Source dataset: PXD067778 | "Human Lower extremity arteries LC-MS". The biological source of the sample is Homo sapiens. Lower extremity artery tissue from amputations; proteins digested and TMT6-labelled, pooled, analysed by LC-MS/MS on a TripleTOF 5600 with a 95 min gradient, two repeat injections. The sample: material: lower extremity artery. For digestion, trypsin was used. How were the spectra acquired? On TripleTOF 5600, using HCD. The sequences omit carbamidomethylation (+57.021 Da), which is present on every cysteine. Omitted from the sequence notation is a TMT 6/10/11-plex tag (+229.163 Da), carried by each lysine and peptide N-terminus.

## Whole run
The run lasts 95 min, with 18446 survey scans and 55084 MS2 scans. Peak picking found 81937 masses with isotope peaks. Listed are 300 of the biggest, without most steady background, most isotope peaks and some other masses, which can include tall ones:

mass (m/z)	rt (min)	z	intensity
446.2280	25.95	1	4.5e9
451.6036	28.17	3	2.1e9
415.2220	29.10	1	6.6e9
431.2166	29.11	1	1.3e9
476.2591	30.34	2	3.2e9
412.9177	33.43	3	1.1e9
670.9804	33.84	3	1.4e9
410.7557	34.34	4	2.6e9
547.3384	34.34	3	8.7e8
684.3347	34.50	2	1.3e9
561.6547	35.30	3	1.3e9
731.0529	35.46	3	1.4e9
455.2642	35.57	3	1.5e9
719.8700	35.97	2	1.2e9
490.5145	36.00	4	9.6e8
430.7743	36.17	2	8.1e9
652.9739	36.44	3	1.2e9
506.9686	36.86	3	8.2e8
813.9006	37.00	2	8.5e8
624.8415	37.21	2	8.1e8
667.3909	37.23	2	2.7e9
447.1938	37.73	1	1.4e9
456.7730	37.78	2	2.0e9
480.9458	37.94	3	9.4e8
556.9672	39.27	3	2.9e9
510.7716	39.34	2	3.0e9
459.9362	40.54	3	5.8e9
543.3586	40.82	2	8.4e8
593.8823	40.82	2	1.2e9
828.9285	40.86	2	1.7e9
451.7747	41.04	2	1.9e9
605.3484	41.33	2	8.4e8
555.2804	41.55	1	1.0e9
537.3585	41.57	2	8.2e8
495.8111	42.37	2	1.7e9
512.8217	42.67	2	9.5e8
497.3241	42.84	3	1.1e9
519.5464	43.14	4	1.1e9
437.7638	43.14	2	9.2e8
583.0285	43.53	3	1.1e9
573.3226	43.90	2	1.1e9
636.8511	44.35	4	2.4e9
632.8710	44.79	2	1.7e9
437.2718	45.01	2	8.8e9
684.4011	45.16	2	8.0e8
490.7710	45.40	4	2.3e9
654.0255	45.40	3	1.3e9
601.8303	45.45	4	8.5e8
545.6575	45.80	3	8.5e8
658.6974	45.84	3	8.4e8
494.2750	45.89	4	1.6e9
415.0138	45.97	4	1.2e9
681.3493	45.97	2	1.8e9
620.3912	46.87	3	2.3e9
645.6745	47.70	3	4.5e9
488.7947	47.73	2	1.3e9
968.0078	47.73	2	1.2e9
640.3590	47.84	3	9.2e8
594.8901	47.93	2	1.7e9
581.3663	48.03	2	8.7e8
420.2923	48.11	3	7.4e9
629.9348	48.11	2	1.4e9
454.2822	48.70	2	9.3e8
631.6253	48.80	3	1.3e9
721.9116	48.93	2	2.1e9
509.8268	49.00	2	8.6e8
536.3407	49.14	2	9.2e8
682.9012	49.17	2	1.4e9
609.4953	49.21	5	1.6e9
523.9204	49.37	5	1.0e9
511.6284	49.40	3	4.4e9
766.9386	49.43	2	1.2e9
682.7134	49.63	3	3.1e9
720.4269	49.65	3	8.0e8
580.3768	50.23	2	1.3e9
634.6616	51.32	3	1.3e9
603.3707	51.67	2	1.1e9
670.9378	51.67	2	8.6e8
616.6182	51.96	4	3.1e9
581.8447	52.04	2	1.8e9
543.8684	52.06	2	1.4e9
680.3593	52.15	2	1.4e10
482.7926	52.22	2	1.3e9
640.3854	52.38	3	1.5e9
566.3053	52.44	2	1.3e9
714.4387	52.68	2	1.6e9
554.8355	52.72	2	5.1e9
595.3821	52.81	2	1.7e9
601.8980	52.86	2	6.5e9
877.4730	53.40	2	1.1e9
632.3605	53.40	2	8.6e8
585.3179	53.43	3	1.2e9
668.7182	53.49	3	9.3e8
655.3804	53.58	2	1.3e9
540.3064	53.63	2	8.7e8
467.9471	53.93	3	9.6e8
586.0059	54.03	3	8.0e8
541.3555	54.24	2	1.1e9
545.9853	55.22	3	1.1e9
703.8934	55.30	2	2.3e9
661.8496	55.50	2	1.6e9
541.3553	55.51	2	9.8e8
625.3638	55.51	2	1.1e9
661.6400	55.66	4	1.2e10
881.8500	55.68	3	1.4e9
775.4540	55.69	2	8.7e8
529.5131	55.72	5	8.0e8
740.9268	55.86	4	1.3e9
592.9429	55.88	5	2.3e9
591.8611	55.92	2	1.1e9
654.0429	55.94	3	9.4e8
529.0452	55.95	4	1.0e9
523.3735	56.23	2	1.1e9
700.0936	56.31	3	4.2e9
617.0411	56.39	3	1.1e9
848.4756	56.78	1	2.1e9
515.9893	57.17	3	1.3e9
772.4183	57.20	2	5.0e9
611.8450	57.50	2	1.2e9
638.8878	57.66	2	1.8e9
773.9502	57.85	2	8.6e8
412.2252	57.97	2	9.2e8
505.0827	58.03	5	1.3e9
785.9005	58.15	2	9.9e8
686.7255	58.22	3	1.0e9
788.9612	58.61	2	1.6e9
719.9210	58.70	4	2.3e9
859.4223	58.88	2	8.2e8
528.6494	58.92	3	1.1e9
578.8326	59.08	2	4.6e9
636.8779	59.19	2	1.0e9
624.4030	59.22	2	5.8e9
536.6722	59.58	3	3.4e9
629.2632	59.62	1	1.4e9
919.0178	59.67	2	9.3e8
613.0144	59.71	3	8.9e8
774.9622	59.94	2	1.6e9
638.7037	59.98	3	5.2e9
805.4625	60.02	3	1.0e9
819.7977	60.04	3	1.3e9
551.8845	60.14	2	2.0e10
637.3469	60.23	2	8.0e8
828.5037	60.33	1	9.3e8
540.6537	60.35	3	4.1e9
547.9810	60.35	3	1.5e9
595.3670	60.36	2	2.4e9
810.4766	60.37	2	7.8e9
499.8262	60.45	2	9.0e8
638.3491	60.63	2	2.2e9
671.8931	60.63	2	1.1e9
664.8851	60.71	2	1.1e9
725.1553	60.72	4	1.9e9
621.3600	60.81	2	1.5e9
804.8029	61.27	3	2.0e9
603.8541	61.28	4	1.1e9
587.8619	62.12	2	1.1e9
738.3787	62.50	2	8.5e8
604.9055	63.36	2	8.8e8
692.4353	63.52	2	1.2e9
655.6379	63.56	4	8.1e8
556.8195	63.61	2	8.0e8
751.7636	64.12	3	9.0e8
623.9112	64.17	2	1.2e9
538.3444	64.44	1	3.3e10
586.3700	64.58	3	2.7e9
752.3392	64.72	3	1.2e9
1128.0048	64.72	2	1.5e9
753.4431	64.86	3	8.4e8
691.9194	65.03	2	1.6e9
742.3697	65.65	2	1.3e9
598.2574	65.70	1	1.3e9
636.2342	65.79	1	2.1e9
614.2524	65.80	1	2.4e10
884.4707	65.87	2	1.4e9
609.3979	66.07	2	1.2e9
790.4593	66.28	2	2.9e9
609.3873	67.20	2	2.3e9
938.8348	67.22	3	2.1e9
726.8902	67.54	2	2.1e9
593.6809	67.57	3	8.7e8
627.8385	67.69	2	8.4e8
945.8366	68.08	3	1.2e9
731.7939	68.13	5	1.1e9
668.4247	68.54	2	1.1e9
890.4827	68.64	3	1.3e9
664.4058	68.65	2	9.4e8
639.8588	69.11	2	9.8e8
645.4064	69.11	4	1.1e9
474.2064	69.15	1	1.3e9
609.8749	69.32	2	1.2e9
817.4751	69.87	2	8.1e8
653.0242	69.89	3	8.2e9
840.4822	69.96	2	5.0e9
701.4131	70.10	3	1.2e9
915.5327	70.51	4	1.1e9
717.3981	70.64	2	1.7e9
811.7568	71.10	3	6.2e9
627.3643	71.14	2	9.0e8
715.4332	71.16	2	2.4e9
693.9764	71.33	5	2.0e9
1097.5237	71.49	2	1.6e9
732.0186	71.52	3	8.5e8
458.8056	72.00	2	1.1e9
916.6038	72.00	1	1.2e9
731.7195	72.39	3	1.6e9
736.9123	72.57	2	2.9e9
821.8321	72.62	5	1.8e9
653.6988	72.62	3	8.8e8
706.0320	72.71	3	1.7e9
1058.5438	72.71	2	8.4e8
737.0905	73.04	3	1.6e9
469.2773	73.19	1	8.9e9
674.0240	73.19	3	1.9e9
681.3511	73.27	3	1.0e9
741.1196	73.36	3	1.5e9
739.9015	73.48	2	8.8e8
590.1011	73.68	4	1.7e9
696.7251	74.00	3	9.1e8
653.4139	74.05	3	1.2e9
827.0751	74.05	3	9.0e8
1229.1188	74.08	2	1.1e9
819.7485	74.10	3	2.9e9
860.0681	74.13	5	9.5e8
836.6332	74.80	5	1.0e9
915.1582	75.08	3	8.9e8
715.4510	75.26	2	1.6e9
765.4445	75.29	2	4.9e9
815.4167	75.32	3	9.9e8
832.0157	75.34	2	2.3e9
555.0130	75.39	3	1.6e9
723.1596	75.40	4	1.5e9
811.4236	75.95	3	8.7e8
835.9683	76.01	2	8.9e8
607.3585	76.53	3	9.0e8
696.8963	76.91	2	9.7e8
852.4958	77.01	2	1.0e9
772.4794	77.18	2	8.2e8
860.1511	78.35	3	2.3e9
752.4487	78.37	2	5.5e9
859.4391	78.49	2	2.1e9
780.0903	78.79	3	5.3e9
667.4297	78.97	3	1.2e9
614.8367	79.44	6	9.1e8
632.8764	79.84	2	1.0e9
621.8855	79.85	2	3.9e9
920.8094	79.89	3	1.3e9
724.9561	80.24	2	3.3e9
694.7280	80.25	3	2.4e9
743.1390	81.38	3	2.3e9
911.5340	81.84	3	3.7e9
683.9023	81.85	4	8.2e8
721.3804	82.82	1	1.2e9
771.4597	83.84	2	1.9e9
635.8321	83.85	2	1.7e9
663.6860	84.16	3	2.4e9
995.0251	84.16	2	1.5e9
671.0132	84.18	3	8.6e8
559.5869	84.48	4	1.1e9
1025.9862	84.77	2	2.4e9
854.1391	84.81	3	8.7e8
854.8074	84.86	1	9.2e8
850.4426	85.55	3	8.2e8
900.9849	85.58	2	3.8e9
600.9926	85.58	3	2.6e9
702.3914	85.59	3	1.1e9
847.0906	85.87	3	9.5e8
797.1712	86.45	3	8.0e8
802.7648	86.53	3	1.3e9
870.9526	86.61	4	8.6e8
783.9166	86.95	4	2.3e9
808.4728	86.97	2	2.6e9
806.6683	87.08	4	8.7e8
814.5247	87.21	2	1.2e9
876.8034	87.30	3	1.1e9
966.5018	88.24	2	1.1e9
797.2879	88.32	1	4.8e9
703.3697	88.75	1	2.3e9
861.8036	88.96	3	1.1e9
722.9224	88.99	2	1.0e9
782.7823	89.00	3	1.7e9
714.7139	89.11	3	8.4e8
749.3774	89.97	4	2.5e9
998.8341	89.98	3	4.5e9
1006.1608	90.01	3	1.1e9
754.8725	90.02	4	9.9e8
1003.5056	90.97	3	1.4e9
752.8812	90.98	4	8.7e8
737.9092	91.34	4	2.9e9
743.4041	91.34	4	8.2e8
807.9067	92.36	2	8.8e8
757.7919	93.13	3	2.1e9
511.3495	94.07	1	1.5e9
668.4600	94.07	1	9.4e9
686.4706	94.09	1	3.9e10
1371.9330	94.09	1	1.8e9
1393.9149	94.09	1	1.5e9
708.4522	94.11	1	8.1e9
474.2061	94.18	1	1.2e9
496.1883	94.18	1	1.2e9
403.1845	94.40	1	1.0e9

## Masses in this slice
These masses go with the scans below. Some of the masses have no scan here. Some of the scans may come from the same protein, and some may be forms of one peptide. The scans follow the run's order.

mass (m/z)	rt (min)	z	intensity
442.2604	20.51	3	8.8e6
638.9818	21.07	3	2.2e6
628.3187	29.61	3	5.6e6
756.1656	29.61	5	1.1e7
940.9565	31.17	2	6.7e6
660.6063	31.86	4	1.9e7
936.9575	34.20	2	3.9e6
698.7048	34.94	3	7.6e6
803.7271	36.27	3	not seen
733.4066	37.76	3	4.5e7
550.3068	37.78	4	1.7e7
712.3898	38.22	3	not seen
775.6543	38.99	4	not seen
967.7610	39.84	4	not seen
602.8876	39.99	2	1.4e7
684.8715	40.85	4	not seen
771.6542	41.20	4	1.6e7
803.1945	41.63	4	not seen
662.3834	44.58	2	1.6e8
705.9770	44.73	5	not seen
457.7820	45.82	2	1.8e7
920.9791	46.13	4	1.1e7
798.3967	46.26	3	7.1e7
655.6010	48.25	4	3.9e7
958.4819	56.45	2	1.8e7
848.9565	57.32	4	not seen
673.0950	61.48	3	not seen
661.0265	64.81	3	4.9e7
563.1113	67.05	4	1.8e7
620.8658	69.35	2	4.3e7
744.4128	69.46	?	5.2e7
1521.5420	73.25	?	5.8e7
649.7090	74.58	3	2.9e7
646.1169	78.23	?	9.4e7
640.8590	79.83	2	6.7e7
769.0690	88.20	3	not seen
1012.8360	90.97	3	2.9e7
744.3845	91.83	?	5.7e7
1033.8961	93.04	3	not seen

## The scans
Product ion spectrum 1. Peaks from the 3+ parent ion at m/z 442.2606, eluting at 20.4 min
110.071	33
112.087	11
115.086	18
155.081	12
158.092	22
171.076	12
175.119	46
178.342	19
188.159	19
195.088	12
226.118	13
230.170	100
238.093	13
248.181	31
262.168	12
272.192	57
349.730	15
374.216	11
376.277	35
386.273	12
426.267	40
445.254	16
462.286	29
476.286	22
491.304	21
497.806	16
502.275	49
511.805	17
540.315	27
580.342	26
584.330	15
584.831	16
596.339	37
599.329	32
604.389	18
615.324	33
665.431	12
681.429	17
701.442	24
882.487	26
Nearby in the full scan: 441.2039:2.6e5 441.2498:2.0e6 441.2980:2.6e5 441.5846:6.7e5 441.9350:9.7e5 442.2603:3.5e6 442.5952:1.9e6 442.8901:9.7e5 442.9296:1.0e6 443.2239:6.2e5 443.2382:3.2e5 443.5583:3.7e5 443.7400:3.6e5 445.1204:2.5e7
Ions assigned:
immonium R-NH3	112.087
y1-NH3	158.092
y1	175.119
cleaved tag	230.170
b3-NH3(2+)	262.168
y4	374.216
b2-NH3	426.267
y5	445.254
b8(2+)	476.286
y6	502.275
b9(2+)	511.805
b10(2+)	540.315
b4-NH3	580.342
y7	615.324
y10	882.487
Suggested sequence: GRPGLP(ox)GAAGAR (35%); or GRP(ox)GLPGAAGAR (35%)
The peaks do not settle the modification site.

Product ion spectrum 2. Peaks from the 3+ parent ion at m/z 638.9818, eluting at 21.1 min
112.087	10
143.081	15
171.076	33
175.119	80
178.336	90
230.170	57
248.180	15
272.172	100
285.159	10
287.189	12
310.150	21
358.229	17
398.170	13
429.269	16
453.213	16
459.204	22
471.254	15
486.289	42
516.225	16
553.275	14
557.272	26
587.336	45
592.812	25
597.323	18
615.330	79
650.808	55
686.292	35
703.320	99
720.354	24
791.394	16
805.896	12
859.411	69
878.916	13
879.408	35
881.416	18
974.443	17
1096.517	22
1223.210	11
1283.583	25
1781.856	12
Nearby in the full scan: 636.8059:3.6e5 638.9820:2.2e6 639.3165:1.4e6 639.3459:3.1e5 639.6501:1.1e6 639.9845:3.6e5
Ions assigned:
immonium R-NH3	112.087
int(AA)	143.081
int(P(ox)G)	171.076
y1	175.119
cleaved tag	230.170
b1	287.189
b2	358.229
int(P(ox)GGP(ox)G)	398.170
b3	429.269
y4-NH3	459.204
b8(2+)	471.254
b4	486.289
y5-NH3	516.225
b10(2+)	557.272
a5	587.336
b5-H2O	597.323
b5	615.330
y13(2+)	650.808
y7-NH3	686.292
y7	703.320
b14(2+)	720.354
y9	859.411
y10	974.443
b10-NH3	1096.517
y13-NH3	1283.583
Suggested sequence: GAAGEP(ox)GRDGVP(ox)GGP(ox)GMR (65%); or GAAGEP(ox)GRDGVP(ox)GGPGM(ox)R (5%)
The peaks do not settle the modification site.

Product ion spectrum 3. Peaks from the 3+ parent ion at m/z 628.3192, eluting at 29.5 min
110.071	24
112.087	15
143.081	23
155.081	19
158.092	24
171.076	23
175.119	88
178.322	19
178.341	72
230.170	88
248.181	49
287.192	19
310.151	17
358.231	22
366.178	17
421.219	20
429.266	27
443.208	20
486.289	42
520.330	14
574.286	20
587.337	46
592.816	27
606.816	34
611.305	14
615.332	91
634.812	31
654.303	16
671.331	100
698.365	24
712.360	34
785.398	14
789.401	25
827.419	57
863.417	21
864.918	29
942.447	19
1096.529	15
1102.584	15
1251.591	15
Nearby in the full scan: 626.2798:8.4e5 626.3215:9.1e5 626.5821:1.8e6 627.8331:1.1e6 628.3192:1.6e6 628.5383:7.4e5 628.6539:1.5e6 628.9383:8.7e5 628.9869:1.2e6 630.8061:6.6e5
Ions assigned:
immonium R-NH3	112.087
int(AA)	143.081
int(PG)	155.081
y1-NH3	158.092
int(P(ox)G)	171.076
y1	175.119
cleaved tag	230.170
b1	287.192
b2	358.231
int(PGGPG)	366.178
b3	429.266
y4-NH3	443.208
b4	486.289
y6	574.286
a5	587.337
b11(2+)	606.816
b5	615.332
y13(2+)	634.812
y7-NH3	654.303
y7	671.331
b14(2+)	712.360
b7	785.398
b16(2+)	789.401
y9	827.419
y10	942.447
b10-NH3	1096.529
y13-NH3	1251.591
Suggested sequence: GAAGEP(ox)GRDGVPGGPGMR (75%)

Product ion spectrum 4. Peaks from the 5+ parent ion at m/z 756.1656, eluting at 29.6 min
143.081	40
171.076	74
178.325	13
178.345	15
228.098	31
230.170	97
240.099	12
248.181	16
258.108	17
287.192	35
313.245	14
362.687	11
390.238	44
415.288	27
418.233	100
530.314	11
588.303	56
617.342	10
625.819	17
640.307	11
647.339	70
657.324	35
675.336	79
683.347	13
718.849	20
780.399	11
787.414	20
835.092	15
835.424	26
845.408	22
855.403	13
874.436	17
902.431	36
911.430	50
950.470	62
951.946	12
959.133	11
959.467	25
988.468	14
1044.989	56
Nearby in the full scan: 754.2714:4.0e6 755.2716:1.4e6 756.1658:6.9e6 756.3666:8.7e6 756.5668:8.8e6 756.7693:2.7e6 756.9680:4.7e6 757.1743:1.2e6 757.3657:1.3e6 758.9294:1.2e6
Ions assigned:
int(P(ox)G-CO)	143.081
int(P(ox)G)	171.076
int(P(ox)GG)	228.098
cleaved tag	230.170
int(P(ox)GS-H2O)	240.099
int(P(ox)GS)	258.108
b1	287.192
a2	390.238
int(GK)	415.288
b2	418.233
int(DGK)	530.314
b4	588.303
y13(2+)	625.819
y20(3+)	640.307
a5	647.339
b5-H2O	657.324
b5	675.336
y7	683.347
y15(2+)	718.849
y8	780.399
int(P(ox)GSDGK)	787.414
y24(3+)	835.092
y24(3+) M+1	835.424
b7	845.408
a8	874.436
b8	902.431
y19(2+)	911.430
y10	950.470
y28(3+)	959.133
y28(3+) M+1	959.467
y21(2+)	988.468
y22(2+)	1044.989
Suggested sequence: GMP(ox)GSP(ox)GGP(ox)GSDGKP(ox)GPP(ox)GSQGESGRP(ox)GPP(ox)GPSGPR (40%)

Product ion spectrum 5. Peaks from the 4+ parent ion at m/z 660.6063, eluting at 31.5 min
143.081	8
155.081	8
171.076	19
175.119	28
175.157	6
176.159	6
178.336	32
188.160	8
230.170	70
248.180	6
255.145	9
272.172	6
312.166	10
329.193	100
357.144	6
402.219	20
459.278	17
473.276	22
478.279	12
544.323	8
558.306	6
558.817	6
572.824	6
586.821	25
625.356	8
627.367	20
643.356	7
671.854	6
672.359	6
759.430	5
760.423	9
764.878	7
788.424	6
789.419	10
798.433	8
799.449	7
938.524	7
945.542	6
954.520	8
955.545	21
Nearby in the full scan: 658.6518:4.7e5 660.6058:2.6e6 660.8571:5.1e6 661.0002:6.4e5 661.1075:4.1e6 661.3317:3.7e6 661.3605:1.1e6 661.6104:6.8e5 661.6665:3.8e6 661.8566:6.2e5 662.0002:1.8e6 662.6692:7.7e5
Ions assigned:
int(P(ox)G-CO)	143.081
int(PG)	155.081
int(P(ox)G)	171.076
y1	175.119
cleaved tag	230.170
y2-NH3	255.145
y2	272.172
y3-NH3	312.166
y3	329.193
int(GEP(ox)G)	357.144
b2	402.219
b5(2+)	473.276
y7(2+)	478.279
b7(2+)	558.306
b8(2+)	586.821
int(PGKD)	627.367
b9(2+)	643.356
b10(2+)	671.854
b10(2+) M+1	672.359
b12(2+)	764.878
y7-NH3	938.524
b5	945.542
y7	955.545
Suggested sequence: GDKGEP(ox)GGP(ox)GADGVPGKDGPR (75%)

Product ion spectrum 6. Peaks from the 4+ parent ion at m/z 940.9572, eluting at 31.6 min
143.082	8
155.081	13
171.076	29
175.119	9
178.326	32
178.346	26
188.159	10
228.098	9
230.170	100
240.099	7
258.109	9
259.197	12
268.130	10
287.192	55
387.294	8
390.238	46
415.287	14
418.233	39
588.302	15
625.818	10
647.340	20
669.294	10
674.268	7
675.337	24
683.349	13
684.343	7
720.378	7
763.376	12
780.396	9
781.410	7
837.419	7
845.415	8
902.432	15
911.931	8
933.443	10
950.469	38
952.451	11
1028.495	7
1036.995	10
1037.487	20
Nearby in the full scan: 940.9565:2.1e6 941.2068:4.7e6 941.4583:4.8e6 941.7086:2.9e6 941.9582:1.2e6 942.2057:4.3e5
Ions assigned:
int(P(ox)G-CO)	143.082
int(PG)	155.081
int(P(ox)G)	171.076
y1	175.119
int(P(ox)GG)	228.098
cleaved tag	230.170
int(P(ox)GS-H2O)	240.099
int(P(ox)GS)	258.109
a1	259.197
int(GPP(ox))	268.130
b1	287.192
int(GK-CO)	387.294
a2	390.238
int(GK)	415.287
b2	418.233
b4	588.302
y13(2+)	625.818
a5	647.340
b5	675.337
y7	683.349
y8-NH3	763.376
y8	780.396
y9	837.419
b7	845.415
b8	902.432
y10-NH3	933.443
y10	950.469
y22-NH3(2+)	1028.495
y22(2+)	1036.995
Suggested sequence: GMP(ox)GSP(ox)GGP(ox)GSDGKPGPP(ox)GSQGESGRP(ox)GPP(ox)GPSGPR (15%); or GMP(ox)GSP(ox)GGP(ox)GSDGKP(ox)GPPGSQGESGRP(ox)GPP(ox)GPSGPR (15%)
The peaks do not settle the modification site.

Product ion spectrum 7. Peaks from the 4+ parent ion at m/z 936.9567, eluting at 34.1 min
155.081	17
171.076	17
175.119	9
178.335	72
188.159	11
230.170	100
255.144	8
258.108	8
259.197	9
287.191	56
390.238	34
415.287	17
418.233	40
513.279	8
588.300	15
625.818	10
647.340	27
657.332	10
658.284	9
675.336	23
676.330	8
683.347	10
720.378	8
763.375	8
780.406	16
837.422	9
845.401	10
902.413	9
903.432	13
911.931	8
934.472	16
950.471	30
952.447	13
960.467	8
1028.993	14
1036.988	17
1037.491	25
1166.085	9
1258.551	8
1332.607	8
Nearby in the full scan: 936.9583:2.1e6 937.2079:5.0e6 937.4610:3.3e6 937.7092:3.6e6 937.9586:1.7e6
Ions assigned:
int(GP)	155.081
int(P(ox)G)	171.076
y1	175.119
cleaved tag	230.170
y2-NH3	255.144
int(P(ox)GS)	258.108
a1	259.197
b1	287.191
a2	390.238
int(GK)	415.287
b2	418.233
y5	513.279
b4	588.300
y13(2+)	625.818
a5	647.340
b5-H2O	657.332
b5	675.336
y7	683.347
y8-NH3	763.375
y8	780.406
y9	837.422
b7	845.401
b8	902.413
y19(2+)	903.432
y10	950.471
y22(2+)	1036.988
y22(2+) M+1	1037.491
b12	1258.551
Suggested sequence: GMP(ox)GSP(ox)GGPGSDGKP(ox)GPPGSQGESGRP(ox)GPP(ox)GPSGPR (25%); or GMP(ox)GSP(ox)GGP(ox)GSDGKPGPPGSQGESGRP(ox)GPP(ox)GPSGPR (10%)
The peaks do not settle the modification site.

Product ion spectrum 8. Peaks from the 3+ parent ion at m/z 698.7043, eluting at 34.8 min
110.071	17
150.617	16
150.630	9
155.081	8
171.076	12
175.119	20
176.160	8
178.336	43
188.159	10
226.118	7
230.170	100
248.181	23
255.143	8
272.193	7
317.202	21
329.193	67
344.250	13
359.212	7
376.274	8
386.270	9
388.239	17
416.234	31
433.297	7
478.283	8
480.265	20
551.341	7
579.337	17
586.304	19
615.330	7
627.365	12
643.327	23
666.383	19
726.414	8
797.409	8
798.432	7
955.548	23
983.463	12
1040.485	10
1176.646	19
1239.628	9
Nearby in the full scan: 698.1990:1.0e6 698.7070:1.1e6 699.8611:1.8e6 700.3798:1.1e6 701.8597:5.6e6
Ions assigned:
y1	175.119
int(PGA)	226.118
cleaved tag	230.170
y2-NH3	255.143
y3	329.193
a2	388.239
b2	416.234
y7(2+)	478.283
b4	586.304
a5	615.330
int(PGKD)	627.365
b5	643.327
y7	955.548
b9	983.463
b10	1040.485
Suggested sequence: GEP(ox)GGPGADGVPGKDGPR (75%)

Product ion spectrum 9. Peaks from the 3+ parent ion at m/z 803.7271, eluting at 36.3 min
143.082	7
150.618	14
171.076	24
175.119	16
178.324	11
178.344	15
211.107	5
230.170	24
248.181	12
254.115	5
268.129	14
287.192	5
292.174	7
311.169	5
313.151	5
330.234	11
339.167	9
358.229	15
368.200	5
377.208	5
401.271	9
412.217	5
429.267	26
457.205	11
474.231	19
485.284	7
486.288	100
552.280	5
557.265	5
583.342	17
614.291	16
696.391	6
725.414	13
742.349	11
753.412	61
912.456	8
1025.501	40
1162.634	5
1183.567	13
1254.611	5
Ions assigned:
int(AA)	143.082
int(P(ox)G)	171.076
y1	175.119
int(PP(ox))	211.107
cleaved tag	230.170
int(GPP(ox))	268.129
b1	287.192
int(P(ox)GAA)	313.151
a2	330.234
int(AGPP(ox))	339.167
b2	358.229
a3	401.271
int(P(ox)GLQ)	412.217
b3	429.267
y4-NH3	457.205
y4	474.231
b4	486.288
y5-CH4SO	557.265
b5	583.342
y6-CH4SO	614.291
b6	696.391
a7	725.414
y7-CH4SO	742.349
b7	753.412
y9-CH4SO	912.456
y10-CH4SO	1025.501
y12-CH4SO	1183.567
y13-CH4SO	1254.611
Suggested sequence: GAAGPP(ox)GPP(ox)GAAGTP(ox)GLQGM(ox)P(ox)GER (25%); or GAAGPP(ox)GP(ox)P(ox)GAAGTP(ox)GLQGMP(ox)GER (10%)
The peaks do not settle the modification site.

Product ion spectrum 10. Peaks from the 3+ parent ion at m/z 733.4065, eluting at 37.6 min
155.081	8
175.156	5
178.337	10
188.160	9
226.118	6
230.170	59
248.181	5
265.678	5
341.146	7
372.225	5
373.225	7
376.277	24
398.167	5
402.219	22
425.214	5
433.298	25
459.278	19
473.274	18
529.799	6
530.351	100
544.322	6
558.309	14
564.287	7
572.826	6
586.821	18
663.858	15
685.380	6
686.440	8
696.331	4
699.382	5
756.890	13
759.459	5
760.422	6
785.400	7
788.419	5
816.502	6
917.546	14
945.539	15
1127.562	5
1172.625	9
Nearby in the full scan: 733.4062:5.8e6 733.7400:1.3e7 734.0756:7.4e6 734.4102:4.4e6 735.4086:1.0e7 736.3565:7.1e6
Ions assigned:
int(GP)	155.081
int(PGA)	226.118
cleaved tag	230.170
y3(2+)	265.678
int(PGAD)	341.146
y1	376.277
int(PGADG)	398.167
b2	402.219
y2	433.298
b5(2+)	473.274
b6(2+)	529.799
y3	530.351
b7(2+)	558.309
b8(2+)	586.821
b10(2+)	663.858
y5	686.440
b11(2+)	699.382
b12(2+)	756.890
b13(2+)	785.400
b4	816.502
a5	917.546
b5	945.539
b8	1172.625
Suggested sequence: GDKGEP(ox)GGPGADGVPGK (90%)

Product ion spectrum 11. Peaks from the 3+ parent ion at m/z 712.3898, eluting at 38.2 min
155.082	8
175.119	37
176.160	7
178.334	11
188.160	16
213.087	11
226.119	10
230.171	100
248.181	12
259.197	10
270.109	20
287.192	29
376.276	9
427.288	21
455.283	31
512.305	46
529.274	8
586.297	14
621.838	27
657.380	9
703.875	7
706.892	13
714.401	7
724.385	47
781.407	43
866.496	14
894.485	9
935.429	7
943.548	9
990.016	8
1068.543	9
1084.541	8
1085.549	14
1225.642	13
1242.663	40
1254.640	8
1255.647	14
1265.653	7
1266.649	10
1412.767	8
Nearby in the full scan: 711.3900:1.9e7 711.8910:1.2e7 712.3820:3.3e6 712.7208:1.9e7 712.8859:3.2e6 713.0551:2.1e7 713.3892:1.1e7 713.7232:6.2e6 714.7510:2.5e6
Ions assigned:
int(GP)	155.082
y1	175.119
int(PAG)	226.119
cleaved tag	230.171
a1	259.197
b1	287.192
a3	427.288
b3	455.283
b4	512.305
y5	529.274
y6	586.297
y10(2+)	621.838
int(P(ox)GEK)	657.380
y12(2+)	706.892
int(P(ox)GEKG)	714.401
y7	943.548
y10-NH3	1225.642
y10	1242.663
y12	1412.767
Suggested sequence: GPAGPNGIP(ox)GEKGPAGER (70%)

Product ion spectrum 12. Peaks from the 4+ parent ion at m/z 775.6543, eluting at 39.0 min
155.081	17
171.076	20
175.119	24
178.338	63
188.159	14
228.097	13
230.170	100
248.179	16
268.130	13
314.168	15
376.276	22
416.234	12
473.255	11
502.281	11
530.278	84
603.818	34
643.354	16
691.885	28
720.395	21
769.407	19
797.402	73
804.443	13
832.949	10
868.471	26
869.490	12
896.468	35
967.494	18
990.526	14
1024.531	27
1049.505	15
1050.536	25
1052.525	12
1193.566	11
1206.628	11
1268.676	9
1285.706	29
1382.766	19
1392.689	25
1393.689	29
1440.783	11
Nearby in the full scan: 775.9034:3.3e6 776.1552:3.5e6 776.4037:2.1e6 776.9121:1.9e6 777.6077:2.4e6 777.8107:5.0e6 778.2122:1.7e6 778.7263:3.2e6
Ions assigned:
int(GP)	155.081
int(P(ox)G)	171.076
y1	175.119
int(P(ox)GG)	228.097
cleaved tag	230.170
int(GPP(ox))	268.130
b2	416.234
b3	473.255
a4	502.281
b4	530.278
y10(2+)	643.354
y11(2+)	691.885
y12(2+)	720.395
a7	769.407
b7	797.402
y14(2+)	804.443
y15(2+)	832.949
a8	868.471
b8	896.468
b10	1024.531
y10-NH3	1268.676
y10	1285.706
y11	1382.766
Suggested sequence: GEGGPP(ox)GVAGPP(ox)GGSGPAGPP(ox)GP(ox)QGVKGER (35%)

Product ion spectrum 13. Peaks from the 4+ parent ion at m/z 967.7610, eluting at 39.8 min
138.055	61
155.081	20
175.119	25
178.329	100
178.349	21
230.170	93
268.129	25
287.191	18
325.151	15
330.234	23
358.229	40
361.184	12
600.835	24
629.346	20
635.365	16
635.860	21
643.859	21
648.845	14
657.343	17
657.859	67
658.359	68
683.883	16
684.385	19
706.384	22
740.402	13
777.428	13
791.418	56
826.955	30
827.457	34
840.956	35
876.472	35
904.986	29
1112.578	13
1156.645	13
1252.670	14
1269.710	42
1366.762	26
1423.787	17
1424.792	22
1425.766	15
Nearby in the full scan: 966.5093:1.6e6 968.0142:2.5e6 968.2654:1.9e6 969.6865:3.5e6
Ions assigned:
int(GP)	155.081
y1	175.119
cleaved tag	230.170
int(GPP(ox))	268.129
b1	287.191
int(GGPP(ox))	325.151
a2	330.234
b2	358.229
y3	361.184
b8(2+)	600.835
b9(2+)	629.346
y10(2+)	635.365
b10-H2O(2+)	648.845
b5	657.343
b10(2+)	657.859
b10(2+) M+1	658.359
y11(2+)	683.883
y11(2+) M+1	684.385
b11(2+)	706.384
b13(2+)	791.418
b14(2+)	840.956
b15(2+)	876.472
b16(2+)	904.986
y10-NH3	1252.670
y10	1269.710
y11	1366.762
y12	1423.787
y12 M+1	1424.792
Suggested sequence: GAP(ox)GEKGEGGPP(ox)GVAGPP(ox)GGSGPAGPP(ox)GPQGVKGER (35%)

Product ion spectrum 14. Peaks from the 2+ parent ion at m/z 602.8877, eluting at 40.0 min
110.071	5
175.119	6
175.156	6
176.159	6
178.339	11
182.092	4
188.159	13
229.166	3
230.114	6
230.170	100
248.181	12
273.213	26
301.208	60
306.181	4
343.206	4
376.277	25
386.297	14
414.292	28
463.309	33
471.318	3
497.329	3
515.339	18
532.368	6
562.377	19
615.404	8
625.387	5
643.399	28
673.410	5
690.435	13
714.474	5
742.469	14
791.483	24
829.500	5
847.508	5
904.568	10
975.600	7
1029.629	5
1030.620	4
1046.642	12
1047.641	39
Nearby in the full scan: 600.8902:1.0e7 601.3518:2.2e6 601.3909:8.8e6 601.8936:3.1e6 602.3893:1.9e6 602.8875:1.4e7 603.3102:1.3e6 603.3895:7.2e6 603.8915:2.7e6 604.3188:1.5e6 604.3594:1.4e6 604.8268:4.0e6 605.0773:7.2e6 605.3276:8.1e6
Ions assigned:
int(TQ)	230.114
cleaved tag	230.170
a1	273.213
b1	301.208
y1	376.277
a2	386.297
b2	414.292
y2	463.309
b3-H2O	497.329
b3	515.339
y3	562.377
a4	615.404
b4-H2O	625.387
b4	643.399
y4-NH3	673.410
y4	690.435
a5	714.474
b5	742.469
y5	791.483
b6	829.500
y6	904.568
Suggested sequence: AITQVSK (98%)

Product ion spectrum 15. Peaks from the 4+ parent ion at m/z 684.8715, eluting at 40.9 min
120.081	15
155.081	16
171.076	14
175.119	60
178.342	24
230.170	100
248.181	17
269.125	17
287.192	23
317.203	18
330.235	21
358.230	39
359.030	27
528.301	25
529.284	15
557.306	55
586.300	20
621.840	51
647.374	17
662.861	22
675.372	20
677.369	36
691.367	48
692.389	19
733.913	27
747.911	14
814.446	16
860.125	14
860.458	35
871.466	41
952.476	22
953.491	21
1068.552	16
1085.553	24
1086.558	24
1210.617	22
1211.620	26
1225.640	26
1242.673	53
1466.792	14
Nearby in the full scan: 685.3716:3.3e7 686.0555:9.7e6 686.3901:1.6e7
Ions assigned:
immonium F	120.081
int(GP)	155.081
int(P(ox)G)	171.076
y1	175.119
cleaved tag	230.170
int(GPN)	269.125
b1	287.192
a2	330.235
b2	358.230
b4	528.301
y5	529.284
b10(2+)	557.306
y6	586.300
y10(2+)	621.840
a5	647.374
b12(2+)	662.861
b5	675.372
b13(2+)	691.367
b14(2+)	747.911
b6-NH3	814.446
b7-NH3	871.466
y23(2+)	1225.640
y10	1242.673
Suggested sequence: GAP(ox)GFRGPAGPNGIP(ox)GEKGPAGER (40%)

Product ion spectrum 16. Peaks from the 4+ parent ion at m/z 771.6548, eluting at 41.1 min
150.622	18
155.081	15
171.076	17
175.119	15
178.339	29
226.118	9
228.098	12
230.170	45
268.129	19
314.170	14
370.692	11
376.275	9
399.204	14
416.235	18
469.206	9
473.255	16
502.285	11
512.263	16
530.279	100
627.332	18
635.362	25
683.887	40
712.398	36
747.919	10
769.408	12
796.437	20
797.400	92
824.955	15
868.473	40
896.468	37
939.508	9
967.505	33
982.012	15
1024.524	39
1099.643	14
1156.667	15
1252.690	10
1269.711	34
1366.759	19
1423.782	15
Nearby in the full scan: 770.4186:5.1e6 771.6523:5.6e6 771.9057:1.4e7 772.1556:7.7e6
Ions assigned:
int(GP)	155.081
int(P(ox)G)	171.076
y1	175.119
int(PQ)	226.118
int(P(ox)GG)	228.098
cleaved tag	230.170
int(GPP(ox))	268.129
b2	416.235
int(PP(ox)GGSG)	469.206
b3	473.255
a4	502.285
b4-H2O	512.263
b4	530.279
b5	627.332
y10(2+)	635.362
y11(2+)	683.887
y12(2+)	712.398
y13(2+)	747.919
a7	769.408
y14(2+)	796.437
b7	797.400
y15(2+)	824.955
y16(2+)	868.473
b8	896.468
a9	939.508
b9	967.505
y19(2+)	982.012
b10	1024.524
y8	1099.643
y9	1156.667
y10-NH3	1252.690
y10	1269.711
y11	1366.759
y12	1423.782
Suggested sequence: GEGGPP(ox)GVAGPP(ox)GGSGPAGPP(ox)GPQGVKGER (75%)

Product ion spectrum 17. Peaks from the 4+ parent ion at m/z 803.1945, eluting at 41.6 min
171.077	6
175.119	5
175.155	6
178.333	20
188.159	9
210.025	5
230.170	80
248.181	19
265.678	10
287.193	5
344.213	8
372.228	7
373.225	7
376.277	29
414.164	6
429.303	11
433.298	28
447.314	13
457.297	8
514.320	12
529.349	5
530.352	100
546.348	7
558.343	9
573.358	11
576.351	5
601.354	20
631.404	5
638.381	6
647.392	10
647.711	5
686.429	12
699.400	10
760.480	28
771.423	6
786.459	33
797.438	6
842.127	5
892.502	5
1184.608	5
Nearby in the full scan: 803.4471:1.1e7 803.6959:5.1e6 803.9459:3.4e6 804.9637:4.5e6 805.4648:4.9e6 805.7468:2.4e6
Ions assigned:
int(P(ox)G)	171.077
cleaved tag	230.170
y3(2+)	265.678
b1	287.193
b2	344.213
y1	376.277
int(P(ox)GADG)	414.164
a3	429.303
y2	433.298
b3	457.297
b4	514.320
y3	530.352
a5	573.358
b5	601.354
b14(3+)	647.711
b11(2+)	699.400
b7	771.423
int(P(ox)GPKGD)	797.438
b21(3+)	842.127
Suggested sequence: GGLGSP(ox)GPKGDKGEP(ox)GGP(ox)GADGVPGK (35%)

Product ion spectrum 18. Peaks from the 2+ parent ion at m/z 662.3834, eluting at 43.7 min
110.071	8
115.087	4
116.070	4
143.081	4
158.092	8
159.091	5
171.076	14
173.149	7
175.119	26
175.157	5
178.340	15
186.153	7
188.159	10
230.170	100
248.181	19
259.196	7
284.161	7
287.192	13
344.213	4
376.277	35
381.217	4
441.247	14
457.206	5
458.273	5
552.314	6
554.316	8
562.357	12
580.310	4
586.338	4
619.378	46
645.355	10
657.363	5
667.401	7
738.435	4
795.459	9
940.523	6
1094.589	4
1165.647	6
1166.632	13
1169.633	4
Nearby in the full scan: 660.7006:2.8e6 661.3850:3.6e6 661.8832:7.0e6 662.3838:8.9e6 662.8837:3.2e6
Ions assigned:
y1-NH3	158.092
y1	175.119
cleaved tag	230.170
a1	259.196
int(P(ox)GL)	284.161
b1	287.192
int(PP(ox)GL)	381.217
y4-NH3	441.247
y4	458.273
b4	554.316
y6	586.338
y7	657.363
b5	667.401
b6	738.435
b7	795.459
y10	940.523
Suggested sequence: GPP(ox)GLAGAP(ox)GLR (75%)

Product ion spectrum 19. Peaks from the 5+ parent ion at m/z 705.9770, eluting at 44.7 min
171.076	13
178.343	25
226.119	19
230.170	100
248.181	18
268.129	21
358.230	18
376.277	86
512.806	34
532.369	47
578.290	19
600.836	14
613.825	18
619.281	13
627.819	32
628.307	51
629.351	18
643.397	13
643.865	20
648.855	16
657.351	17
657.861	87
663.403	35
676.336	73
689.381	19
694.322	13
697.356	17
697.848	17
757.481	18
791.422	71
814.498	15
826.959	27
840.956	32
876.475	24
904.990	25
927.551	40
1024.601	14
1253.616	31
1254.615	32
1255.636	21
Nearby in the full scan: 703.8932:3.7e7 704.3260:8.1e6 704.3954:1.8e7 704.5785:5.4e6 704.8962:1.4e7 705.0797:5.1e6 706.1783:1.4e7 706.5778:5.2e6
Ions assigned:
int(P(ox)G)	171.076
int(PQ)	226.119
cleaved tag	230.170
int(GPP(ox))	268.129
b2	358.230
y1	376.277
y8(2+)	512.806
y3	532.369
b8(2+)	600.836
b9(2+)	629.351
y4-NH3	643.397
b10-H2O(2+)	648.855
b5	657.351
b10(2+)	657.861
y5	757.481
b13(2+)	791.422
y6	814.498
b14(2+)	840.956
b15(2+)	876.475
b16(2+)	904.990
y7	927.551
y8	1024.601
Suggested sequence: GAP(ox)GEKGEGGPP(ox)GVAGPP(ox)GGSGPAGPP(ox)GPQGVK (35%)

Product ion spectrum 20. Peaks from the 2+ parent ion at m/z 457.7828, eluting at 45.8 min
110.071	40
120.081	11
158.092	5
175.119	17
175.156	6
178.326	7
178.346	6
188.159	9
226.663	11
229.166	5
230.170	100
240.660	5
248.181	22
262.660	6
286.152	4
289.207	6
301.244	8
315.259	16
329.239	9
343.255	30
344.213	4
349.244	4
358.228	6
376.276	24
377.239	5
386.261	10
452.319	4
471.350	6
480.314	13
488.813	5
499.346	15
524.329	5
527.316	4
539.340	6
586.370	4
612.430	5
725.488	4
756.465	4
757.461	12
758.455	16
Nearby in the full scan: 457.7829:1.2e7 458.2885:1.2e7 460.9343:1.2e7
Ions assigned:
y1-NH3	158.092
y1	175.119
cleaved tag	230.170
b2	358.228
Suggested sequence: GAGPARR picked at isotope +1 (30%); or GVLSPGR (10%)
More than one sequence is compatible with the scan.

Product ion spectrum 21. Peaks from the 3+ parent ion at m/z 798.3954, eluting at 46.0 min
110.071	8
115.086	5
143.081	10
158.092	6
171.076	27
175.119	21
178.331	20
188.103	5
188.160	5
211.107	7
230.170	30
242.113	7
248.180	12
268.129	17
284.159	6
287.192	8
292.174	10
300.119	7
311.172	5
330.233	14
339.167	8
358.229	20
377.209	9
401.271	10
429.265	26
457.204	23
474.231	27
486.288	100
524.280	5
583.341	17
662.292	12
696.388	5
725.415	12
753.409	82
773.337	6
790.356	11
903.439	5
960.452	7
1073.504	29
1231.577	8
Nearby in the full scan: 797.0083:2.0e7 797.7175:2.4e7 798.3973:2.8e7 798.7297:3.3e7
Ions assigned:
int(AA-CO)	115.086
int(AA)	143.081
y1-NH3	158.092
int(P(ox)G)	171.076
y1	175.119
int(PP(ox))	211.107
cleaved tag	230.170
int(P(ox)GA)	242.113
int(GPP(ox))	268.129
int(P(ox)GL)	284.159
b1	287.192
int(P(ox)GE)	300.119
a2	330.233
int(AGPP(ox))	339.167
b2	358.229
a3	401.271
b3	429.265
y4-NH3	457.204
y4	474.231
b4	486.288
b5	583.341
y6	662.292
b6	696.388
a7	725.415
b7	753.409
y7	790.356
y8	903.439
y9	960.452
y10	1073.504
y12	1231.577
Suggested sequence: GAAGPP(ox)GPP(ox)GAAGTP(ox)GLQGMP(ox)GER (70%)

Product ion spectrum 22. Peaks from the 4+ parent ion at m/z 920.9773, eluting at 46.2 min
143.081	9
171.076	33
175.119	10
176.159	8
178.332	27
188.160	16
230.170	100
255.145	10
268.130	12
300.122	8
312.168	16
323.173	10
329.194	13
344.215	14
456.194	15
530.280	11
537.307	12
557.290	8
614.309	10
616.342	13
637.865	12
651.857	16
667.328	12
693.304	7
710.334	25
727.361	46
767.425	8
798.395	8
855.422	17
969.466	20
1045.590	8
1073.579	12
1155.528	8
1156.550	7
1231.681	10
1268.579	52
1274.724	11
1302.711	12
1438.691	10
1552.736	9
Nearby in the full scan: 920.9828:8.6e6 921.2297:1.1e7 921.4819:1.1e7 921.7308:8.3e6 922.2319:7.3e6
Ions assigned:
int(P(ox)G-CO)	143.081
int(P(ox)G)	171.076
y1	175.119
cleaved tag	230.170
y2-NH3	255.145
int(P(ox)GP)	268.130
int(P(ox)GE)	300.122
y3-NH3	312.168
y3	329.194
b1	344.215
int(P(ox)GPMG)	456.194
b3	530.280
b6(2+)	537.307
y5	557.290
y6	614.309
b8(2+)	616.342
b9(2+)	651.857
y7-NH3	710.334
y7	727.361
b17(3+)	767.425
y8	798.395
y9	855.422
y10	969.466
y12	1155.528
b8	1231.681
y13	1268.579
a9	1274.724
b9	1302.711
y15	1438.691
y16	1552.736
Suggested sequence: NGEKGETGAP(ox)GLKGENGLP(ox)GENGAP(ox)GPMGPR (70%)

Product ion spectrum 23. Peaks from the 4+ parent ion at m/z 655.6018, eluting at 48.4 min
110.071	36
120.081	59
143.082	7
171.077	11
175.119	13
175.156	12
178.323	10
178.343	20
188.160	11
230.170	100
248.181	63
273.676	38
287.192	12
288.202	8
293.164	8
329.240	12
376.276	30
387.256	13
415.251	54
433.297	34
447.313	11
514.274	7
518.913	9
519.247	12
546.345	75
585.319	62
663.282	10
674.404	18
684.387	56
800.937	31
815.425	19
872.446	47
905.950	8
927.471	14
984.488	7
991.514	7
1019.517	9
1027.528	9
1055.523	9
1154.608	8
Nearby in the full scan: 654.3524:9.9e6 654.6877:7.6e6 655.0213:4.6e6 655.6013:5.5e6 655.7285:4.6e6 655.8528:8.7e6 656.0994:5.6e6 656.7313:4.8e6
Ions assigned:
immonium F	120.081
int(P(ox)G-CO)	143.082
int(P(ox)G)	171.077
cleaved tag	230.170
y3(2+)	273.676
b1	287.192
y1	376.276
a2	387.256
b2	415.251
y2	433.297
y3	546.345
b4	585.319
y5	674.404
b5	684.387
y12(2+)	800.937
b6	815.425
b7	872.446
b8	1019.517
Suggested sequence: GQP(ox)GVMGFP(ox)GP(ox)KGNDGAP(ox)GK (75%)

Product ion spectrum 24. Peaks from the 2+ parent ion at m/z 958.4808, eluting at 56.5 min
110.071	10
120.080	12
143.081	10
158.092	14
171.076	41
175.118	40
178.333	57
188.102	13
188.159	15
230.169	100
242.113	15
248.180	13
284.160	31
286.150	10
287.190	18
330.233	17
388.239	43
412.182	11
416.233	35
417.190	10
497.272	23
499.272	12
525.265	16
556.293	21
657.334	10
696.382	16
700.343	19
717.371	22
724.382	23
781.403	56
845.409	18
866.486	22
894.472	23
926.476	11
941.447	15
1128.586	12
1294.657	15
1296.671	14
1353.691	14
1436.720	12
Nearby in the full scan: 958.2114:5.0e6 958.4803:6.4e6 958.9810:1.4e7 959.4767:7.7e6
Ions assigned:
y1-NH3	158.092
y1	175.118
cleaved tag	230.169
int(P(ox)GA)	242.113
int(GIP(ox))	284.160
y3-NH3	286.150
b1	287.190
a2	388.239
int(P(ox)GAP(ox)G)	412.182
b2	416.233
y4-NH3	417.190
b3-CH4SO	499.272
int(P(ox)GAP(ox)GL)	525.265
b4-CH4SO	556.293
y7-NH3	700.343
y7	717.371
b6-CH4SO	724.382
b7-CH4SO	781.403
b7	845.409
prec-CH4SO(2+)	926.476
y10-NH3	941.447
y12	1128.586
y14	1296.671
y15	1353.691
y16-CH4SO	1436.720
Suggested sequence: GEM(ox)GPAGIP(ox)GAP(ox)GLMGAR (35%)

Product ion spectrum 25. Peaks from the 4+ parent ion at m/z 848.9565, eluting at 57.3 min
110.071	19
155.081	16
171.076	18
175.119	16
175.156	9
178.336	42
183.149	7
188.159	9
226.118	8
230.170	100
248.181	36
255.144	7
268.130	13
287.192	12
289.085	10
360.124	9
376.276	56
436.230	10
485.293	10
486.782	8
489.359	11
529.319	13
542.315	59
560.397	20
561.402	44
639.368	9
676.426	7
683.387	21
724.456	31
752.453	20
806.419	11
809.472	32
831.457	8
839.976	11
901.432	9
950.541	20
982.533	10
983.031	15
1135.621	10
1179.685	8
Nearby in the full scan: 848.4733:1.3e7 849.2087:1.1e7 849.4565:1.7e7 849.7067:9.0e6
Ions assigned:
y1	175.119
int(GPA)	226.118
cleaved tag	230.170
y2-NH3	255.144
int(GPP(ox))	268.130
b1	287.192
b3	485.293
b4	542.315
b5	639.368
y7	683.387
a6	724.456
b6	752.453
b7	809.472
y16-NH3(2+)	831.457
y16(2+)	839.976
y10	950.541
y19(2+)	982.533
y19(2+) M+1	983.031
y13	1135.621
Suggested sequence: GPTGPIGPP(ox)GPAGQP(ox)GDKGEGGAPGLP(ox)GIAGPR (30%)

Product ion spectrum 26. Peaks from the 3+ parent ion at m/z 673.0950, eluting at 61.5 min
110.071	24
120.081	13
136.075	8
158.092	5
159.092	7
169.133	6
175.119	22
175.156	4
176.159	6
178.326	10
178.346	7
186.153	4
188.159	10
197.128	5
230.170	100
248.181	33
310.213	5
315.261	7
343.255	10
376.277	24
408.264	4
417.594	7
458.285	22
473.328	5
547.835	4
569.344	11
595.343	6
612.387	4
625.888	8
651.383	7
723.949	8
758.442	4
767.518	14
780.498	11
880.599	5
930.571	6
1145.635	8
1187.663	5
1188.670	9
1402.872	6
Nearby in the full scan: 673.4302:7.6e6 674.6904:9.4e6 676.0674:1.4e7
Ions assigned:
immonium H	110.071
y1-NH3	158.092
y1	175.119
cleaved tag	230.170
int(LPV)	310.213
a1	315.261
b1	343.255
b2	458.285
b6(2+)	569.344
b3	595.343
b7(2+)	625.888
b9(2+)	723.949
y7	767.518
b10(2+)	780.498
y8	880.599
Suggested sequence: IDHQGKLPVLLLGR (99%)

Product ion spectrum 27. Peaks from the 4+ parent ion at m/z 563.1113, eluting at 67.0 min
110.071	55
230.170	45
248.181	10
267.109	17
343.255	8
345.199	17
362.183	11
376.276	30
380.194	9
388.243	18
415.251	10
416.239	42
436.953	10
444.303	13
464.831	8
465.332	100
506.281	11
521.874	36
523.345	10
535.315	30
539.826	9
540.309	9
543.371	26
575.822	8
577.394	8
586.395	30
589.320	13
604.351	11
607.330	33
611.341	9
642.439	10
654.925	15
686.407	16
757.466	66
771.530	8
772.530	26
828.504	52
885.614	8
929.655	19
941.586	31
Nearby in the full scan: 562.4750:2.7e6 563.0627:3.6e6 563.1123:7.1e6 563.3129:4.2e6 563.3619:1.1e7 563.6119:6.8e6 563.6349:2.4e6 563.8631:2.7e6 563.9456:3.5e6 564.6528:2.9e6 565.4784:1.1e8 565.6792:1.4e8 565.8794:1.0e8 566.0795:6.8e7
Ions assigned:
immonium H	110.071
cleaved tag	230.170
int(HE)	267.109
b1	343.255
int(LHE-H2O)	362.183
y1	376.276
int(LHE)	380.194
y7(3+)	436.953
b2	444.303
y4(2+)	465.332
y5(2+)	521.874
b8(2+)	539.826
b3	543.371
y6-H2O(2+)	577.394
y6(2+)	586.395
b9(2+)	604.351
b4	642.439
y7(2+)	654.925
b5	757.466
b6	828.504
y4	929.655
b7	941.586
Suggested sequence: ITVVDALHEIPVKK (99%)

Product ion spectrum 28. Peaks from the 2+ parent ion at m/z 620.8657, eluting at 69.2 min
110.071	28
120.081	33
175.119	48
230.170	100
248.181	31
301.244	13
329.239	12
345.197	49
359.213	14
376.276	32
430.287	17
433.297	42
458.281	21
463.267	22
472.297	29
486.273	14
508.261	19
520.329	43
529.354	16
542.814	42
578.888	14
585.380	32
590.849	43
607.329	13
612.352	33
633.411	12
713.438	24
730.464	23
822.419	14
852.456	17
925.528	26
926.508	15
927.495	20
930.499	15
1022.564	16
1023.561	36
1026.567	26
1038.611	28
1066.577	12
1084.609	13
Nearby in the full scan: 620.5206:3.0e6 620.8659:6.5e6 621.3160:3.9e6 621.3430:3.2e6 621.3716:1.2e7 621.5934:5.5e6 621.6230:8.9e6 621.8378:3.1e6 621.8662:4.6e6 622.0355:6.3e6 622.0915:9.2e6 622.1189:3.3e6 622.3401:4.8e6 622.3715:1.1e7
Ions assigned: none made
Suggested sequence: not identified

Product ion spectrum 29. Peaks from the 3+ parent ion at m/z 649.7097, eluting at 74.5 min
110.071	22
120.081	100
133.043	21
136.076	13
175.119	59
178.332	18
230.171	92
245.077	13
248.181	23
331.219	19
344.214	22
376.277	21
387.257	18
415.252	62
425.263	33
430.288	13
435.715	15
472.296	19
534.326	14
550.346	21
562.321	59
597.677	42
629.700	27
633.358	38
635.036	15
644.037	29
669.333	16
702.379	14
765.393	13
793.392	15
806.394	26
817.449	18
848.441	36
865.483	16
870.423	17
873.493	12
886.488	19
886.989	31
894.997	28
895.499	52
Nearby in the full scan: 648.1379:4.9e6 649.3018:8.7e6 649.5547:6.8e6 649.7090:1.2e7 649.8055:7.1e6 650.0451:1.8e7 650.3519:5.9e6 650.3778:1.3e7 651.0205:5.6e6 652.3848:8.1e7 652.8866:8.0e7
Ions assigned:
immonium Y	136.076
y1	175.119
cleaved tag	230.171
b1	331.219
b2	430.288
prec-NH3(3+)	644.037
b6	870.423
Suggested sequence: TVTAMDVVYALKR with a sodium ion in place of a proton (+21.982 Da) (unlocalised) (40%)

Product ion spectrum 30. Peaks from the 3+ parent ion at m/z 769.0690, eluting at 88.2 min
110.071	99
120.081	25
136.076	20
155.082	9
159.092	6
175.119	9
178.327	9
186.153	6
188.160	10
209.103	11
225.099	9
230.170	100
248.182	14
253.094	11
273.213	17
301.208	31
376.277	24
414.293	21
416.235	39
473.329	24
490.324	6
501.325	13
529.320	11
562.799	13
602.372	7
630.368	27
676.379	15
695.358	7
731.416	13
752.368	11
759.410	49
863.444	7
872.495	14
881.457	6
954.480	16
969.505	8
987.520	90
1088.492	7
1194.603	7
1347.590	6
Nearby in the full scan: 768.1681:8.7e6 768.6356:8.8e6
Ions assigned:
immonium F	120.081
immonium Y	136.076
cleaved tag	230.170
a1	273.213
b1	301.208
y1	376.277
b2	416.235
y2	473.329
a3	501.325
b3	529.320
b6	954.480
Suggested sequence: ADLFYDVEALDLESPK and a sodium ion in place of a proton (+21.982 Da), position not fixed by the fragments (40%)

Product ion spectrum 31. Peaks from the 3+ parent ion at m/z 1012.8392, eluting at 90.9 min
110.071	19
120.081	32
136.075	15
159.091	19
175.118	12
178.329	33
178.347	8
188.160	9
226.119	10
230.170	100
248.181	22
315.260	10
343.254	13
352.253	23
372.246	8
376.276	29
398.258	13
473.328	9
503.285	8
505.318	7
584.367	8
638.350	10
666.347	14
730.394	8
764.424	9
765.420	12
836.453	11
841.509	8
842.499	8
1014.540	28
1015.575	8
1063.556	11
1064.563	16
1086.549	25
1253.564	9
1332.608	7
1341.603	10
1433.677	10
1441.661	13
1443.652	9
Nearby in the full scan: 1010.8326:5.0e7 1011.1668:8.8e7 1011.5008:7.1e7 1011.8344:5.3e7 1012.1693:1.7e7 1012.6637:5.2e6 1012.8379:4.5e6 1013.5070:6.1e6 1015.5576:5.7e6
Ions assigned: none made
Suggested sequence: no reliable match

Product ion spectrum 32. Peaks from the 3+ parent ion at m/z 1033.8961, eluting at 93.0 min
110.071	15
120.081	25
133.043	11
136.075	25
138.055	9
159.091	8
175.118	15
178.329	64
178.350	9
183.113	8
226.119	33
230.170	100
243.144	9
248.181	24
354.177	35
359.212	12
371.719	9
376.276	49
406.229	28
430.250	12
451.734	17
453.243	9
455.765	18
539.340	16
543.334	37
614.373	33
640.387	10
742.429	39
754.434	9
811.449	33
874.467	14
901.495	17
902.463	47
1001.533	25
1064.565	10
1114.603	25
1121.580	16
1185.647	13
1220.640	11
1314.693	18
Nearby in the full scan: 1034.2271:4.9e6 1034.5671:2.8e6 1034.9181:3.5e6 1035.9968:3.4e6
Ions assigned:
immonium F	120.081
immonium C(cam)	133.043
immonium Y	136.075
int(PQ)	226.119
cleaved tag	230.170
int(PQQ)	354.177
b1	359.212
y1	376.276
b2	430.250
int(PQQV)	453.243
y2	539.340
b3	543.334
b4	614.373
y3	640.387
b5	742.429
y4	754.434
a6	874.467
y5	901.495
b6	902.463
b7	1001.533
y6	1064.565
b8	1114.603
y7	1121.580
b9	1185.647
y8	1220.640
b10	1314.693
Suggested sequence: EALAQCVLAEIPQQVVGYFNTYK (99%)

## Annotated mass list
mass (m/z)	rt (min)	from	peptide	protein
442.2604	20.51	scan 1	GRPGLP(ox)GAAGAR (only a guess)	COL3A1, if the peptide is right
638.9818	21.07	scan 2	GAAGEP(ox)GRDGVP(ox)GGP(ox)GMR (uncertain)	COL3A1, if the peptide is right
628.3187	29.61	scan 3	GAAGEP(ox)GRDGVPGGPGMR (uncertain)	COL3A1, if the peptide is right
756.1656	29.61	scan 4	GMP(ox)GSP(ox)GGP(ox)GSDGKP(ox)GPP(ox)GSQGESGRP(ox)GPP(ox)GPSGPR (only a guess)	COL3A1, if the peptide is right
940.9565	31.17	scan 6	GMP(ox)GSP(ox)GGP(ox)GSDGKPGPP(ox)GSQGESGRP(ox)GPP(ox)GPSGPR (only a guess)	COL3A1, if the peptide is right
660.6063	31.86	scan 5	GDKGEP(ox)GGP(ox)GADGVPGKDGPR (uncertain)	COL3A1, if the peptide is right
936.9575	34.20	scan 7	GMP(ox)GSP(ox)GGPGSDGKP(ox)GPPGSQGESGRP(ox)GPP(ox)GPSGPR (only a guess)	COL3A1, if the peptide is right
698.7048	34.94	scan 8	GEP(ox)GGPGADGVPGKDGPR (uncertain)	COL3A1, if the peptide is right
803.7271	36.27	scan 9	GAAGPP(ox)GPP(ox)GAAGTP(ox)GLQGM(ox)P(ox)GER (only a guess)	COL3A1, if the peptide is right
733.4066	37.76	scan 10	GDKGEP(ox)GGPGADGVPGK	COL3A1
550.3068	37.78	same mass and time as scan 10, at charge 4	GDKGEP(ox)GGPGADGVPGK	COL3A1
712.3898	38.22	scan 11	GPAGPNGIP(ox)GEKGPAGER (uncertain)	COL3A1, if the peptide is right
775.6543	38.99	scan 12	GEGGPP(ox)GVAGPP(ox)GGSGPAGPP(ox)GP(ox)QGVKGER (only a guess)	COL3A1, if the peptide is right
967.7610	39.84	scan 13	GAP(ox)GEKGEGGPP(ox)GVAGPP(ox)GGSGPAGPP(ox)GPQGVKGER (only a guess)	COL3A1, if the peptide is right
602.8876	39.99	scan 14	AITQVSK	IGFBP7 (or a close relative)
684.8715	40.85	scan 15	GAP(ox)GFRGPAGPNGIP(ox)GEKGPAGER (only a guess)	COL3A1, if the peptide is right
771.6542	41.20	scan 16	GEGGPP(ox)GVAGPP(ox)GGSGPAGPP(ox)GPQGVKGER (uncertain)	COL3A1, if the peptide is right
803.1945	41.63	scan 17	GGLGSP(ox)GPKGDKGEP(ox)GGP(ox)GADGVPGK (only a guess)	COL3A1, if the peptide is right
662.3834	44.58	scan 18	GPP(ox)GLAGAP(ox)GLR (uncertain)	COL3A1, if the peptide is right
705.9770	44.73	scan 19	GAP(ox)GEKGEGGPP(ox)GVAGPP(ox)GGSGPAGPP(ox)GPQGVK (only a guess)	COL3A1, if the peptide is right
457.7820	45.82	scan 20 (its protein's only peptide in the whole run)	GAGPARR picked at isotope +1 (only a guess)	SCARF2, if the peptide is right (rests on one peptide)
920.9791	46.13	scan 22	NGEKGETGAP(ox)GLKGENGLP(ox)GENGAP(ox)GPMGPR (uncertain)	COL3A1, if the peptide is right
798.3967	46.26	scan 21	GAAGPP(ox)GPP(ox)GAAGTP(ox)GLQGMP(ox)GER (uncertain)	COL3A1, if the peptide is right
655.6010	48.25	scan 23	GQP(ox)GVMGFP(ox)GP(ox)KGNDGAP(ox)GK (uncertain)	COL3A1, if the peptide is right
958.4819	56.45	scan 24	GEM(ox)GPAGIP(ox)GAP(ox)GLMGAR (only a guess)	COL3A1, if the peptide is right
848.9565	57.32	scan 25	GPTGPIGPP(ox)GPAGQP(ox)GDKGEGGAPGLP(ox)GIAGPR (only a guess)	COL3A1, if the peptide is right
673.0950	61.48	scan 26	IDHQGKLPVLLLGR	HTRA1
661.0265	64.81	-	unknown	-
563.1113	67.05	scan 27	ITVVDALHEIPVKK	IGFBP7
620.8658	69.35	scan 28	unknown	-
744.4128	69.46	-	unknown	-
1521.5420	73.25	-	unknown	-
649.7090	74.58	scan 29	TVTAMDVVYALKR with a sodium ion in place of a proton (+21.982 Da); the site is not settled (only a guess)	H4C1, if the peptide is right
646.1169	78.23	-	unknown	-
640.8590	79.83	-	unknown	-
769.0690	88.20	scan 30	ADLFYDVEALDLESPK plus a sodium ion in place of a proton (+21.982 Da), site not determined (only a guess)	HRG, if the peptide is right
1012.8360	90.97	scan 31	unknown	-
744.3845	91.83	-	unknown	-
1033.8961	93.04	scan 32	EALAQCVLAEIPQQVVGYFNTYK	CPNE3

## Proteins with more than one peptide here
- Scans 14 and 27: 2 peptides of Insulin-like growth factor-binding protein 7 (IGFBP7, Q16270). These scans cover residues 147-153 and 263-276 of its 282 residues. 1 of the peptides could also come from a close relative.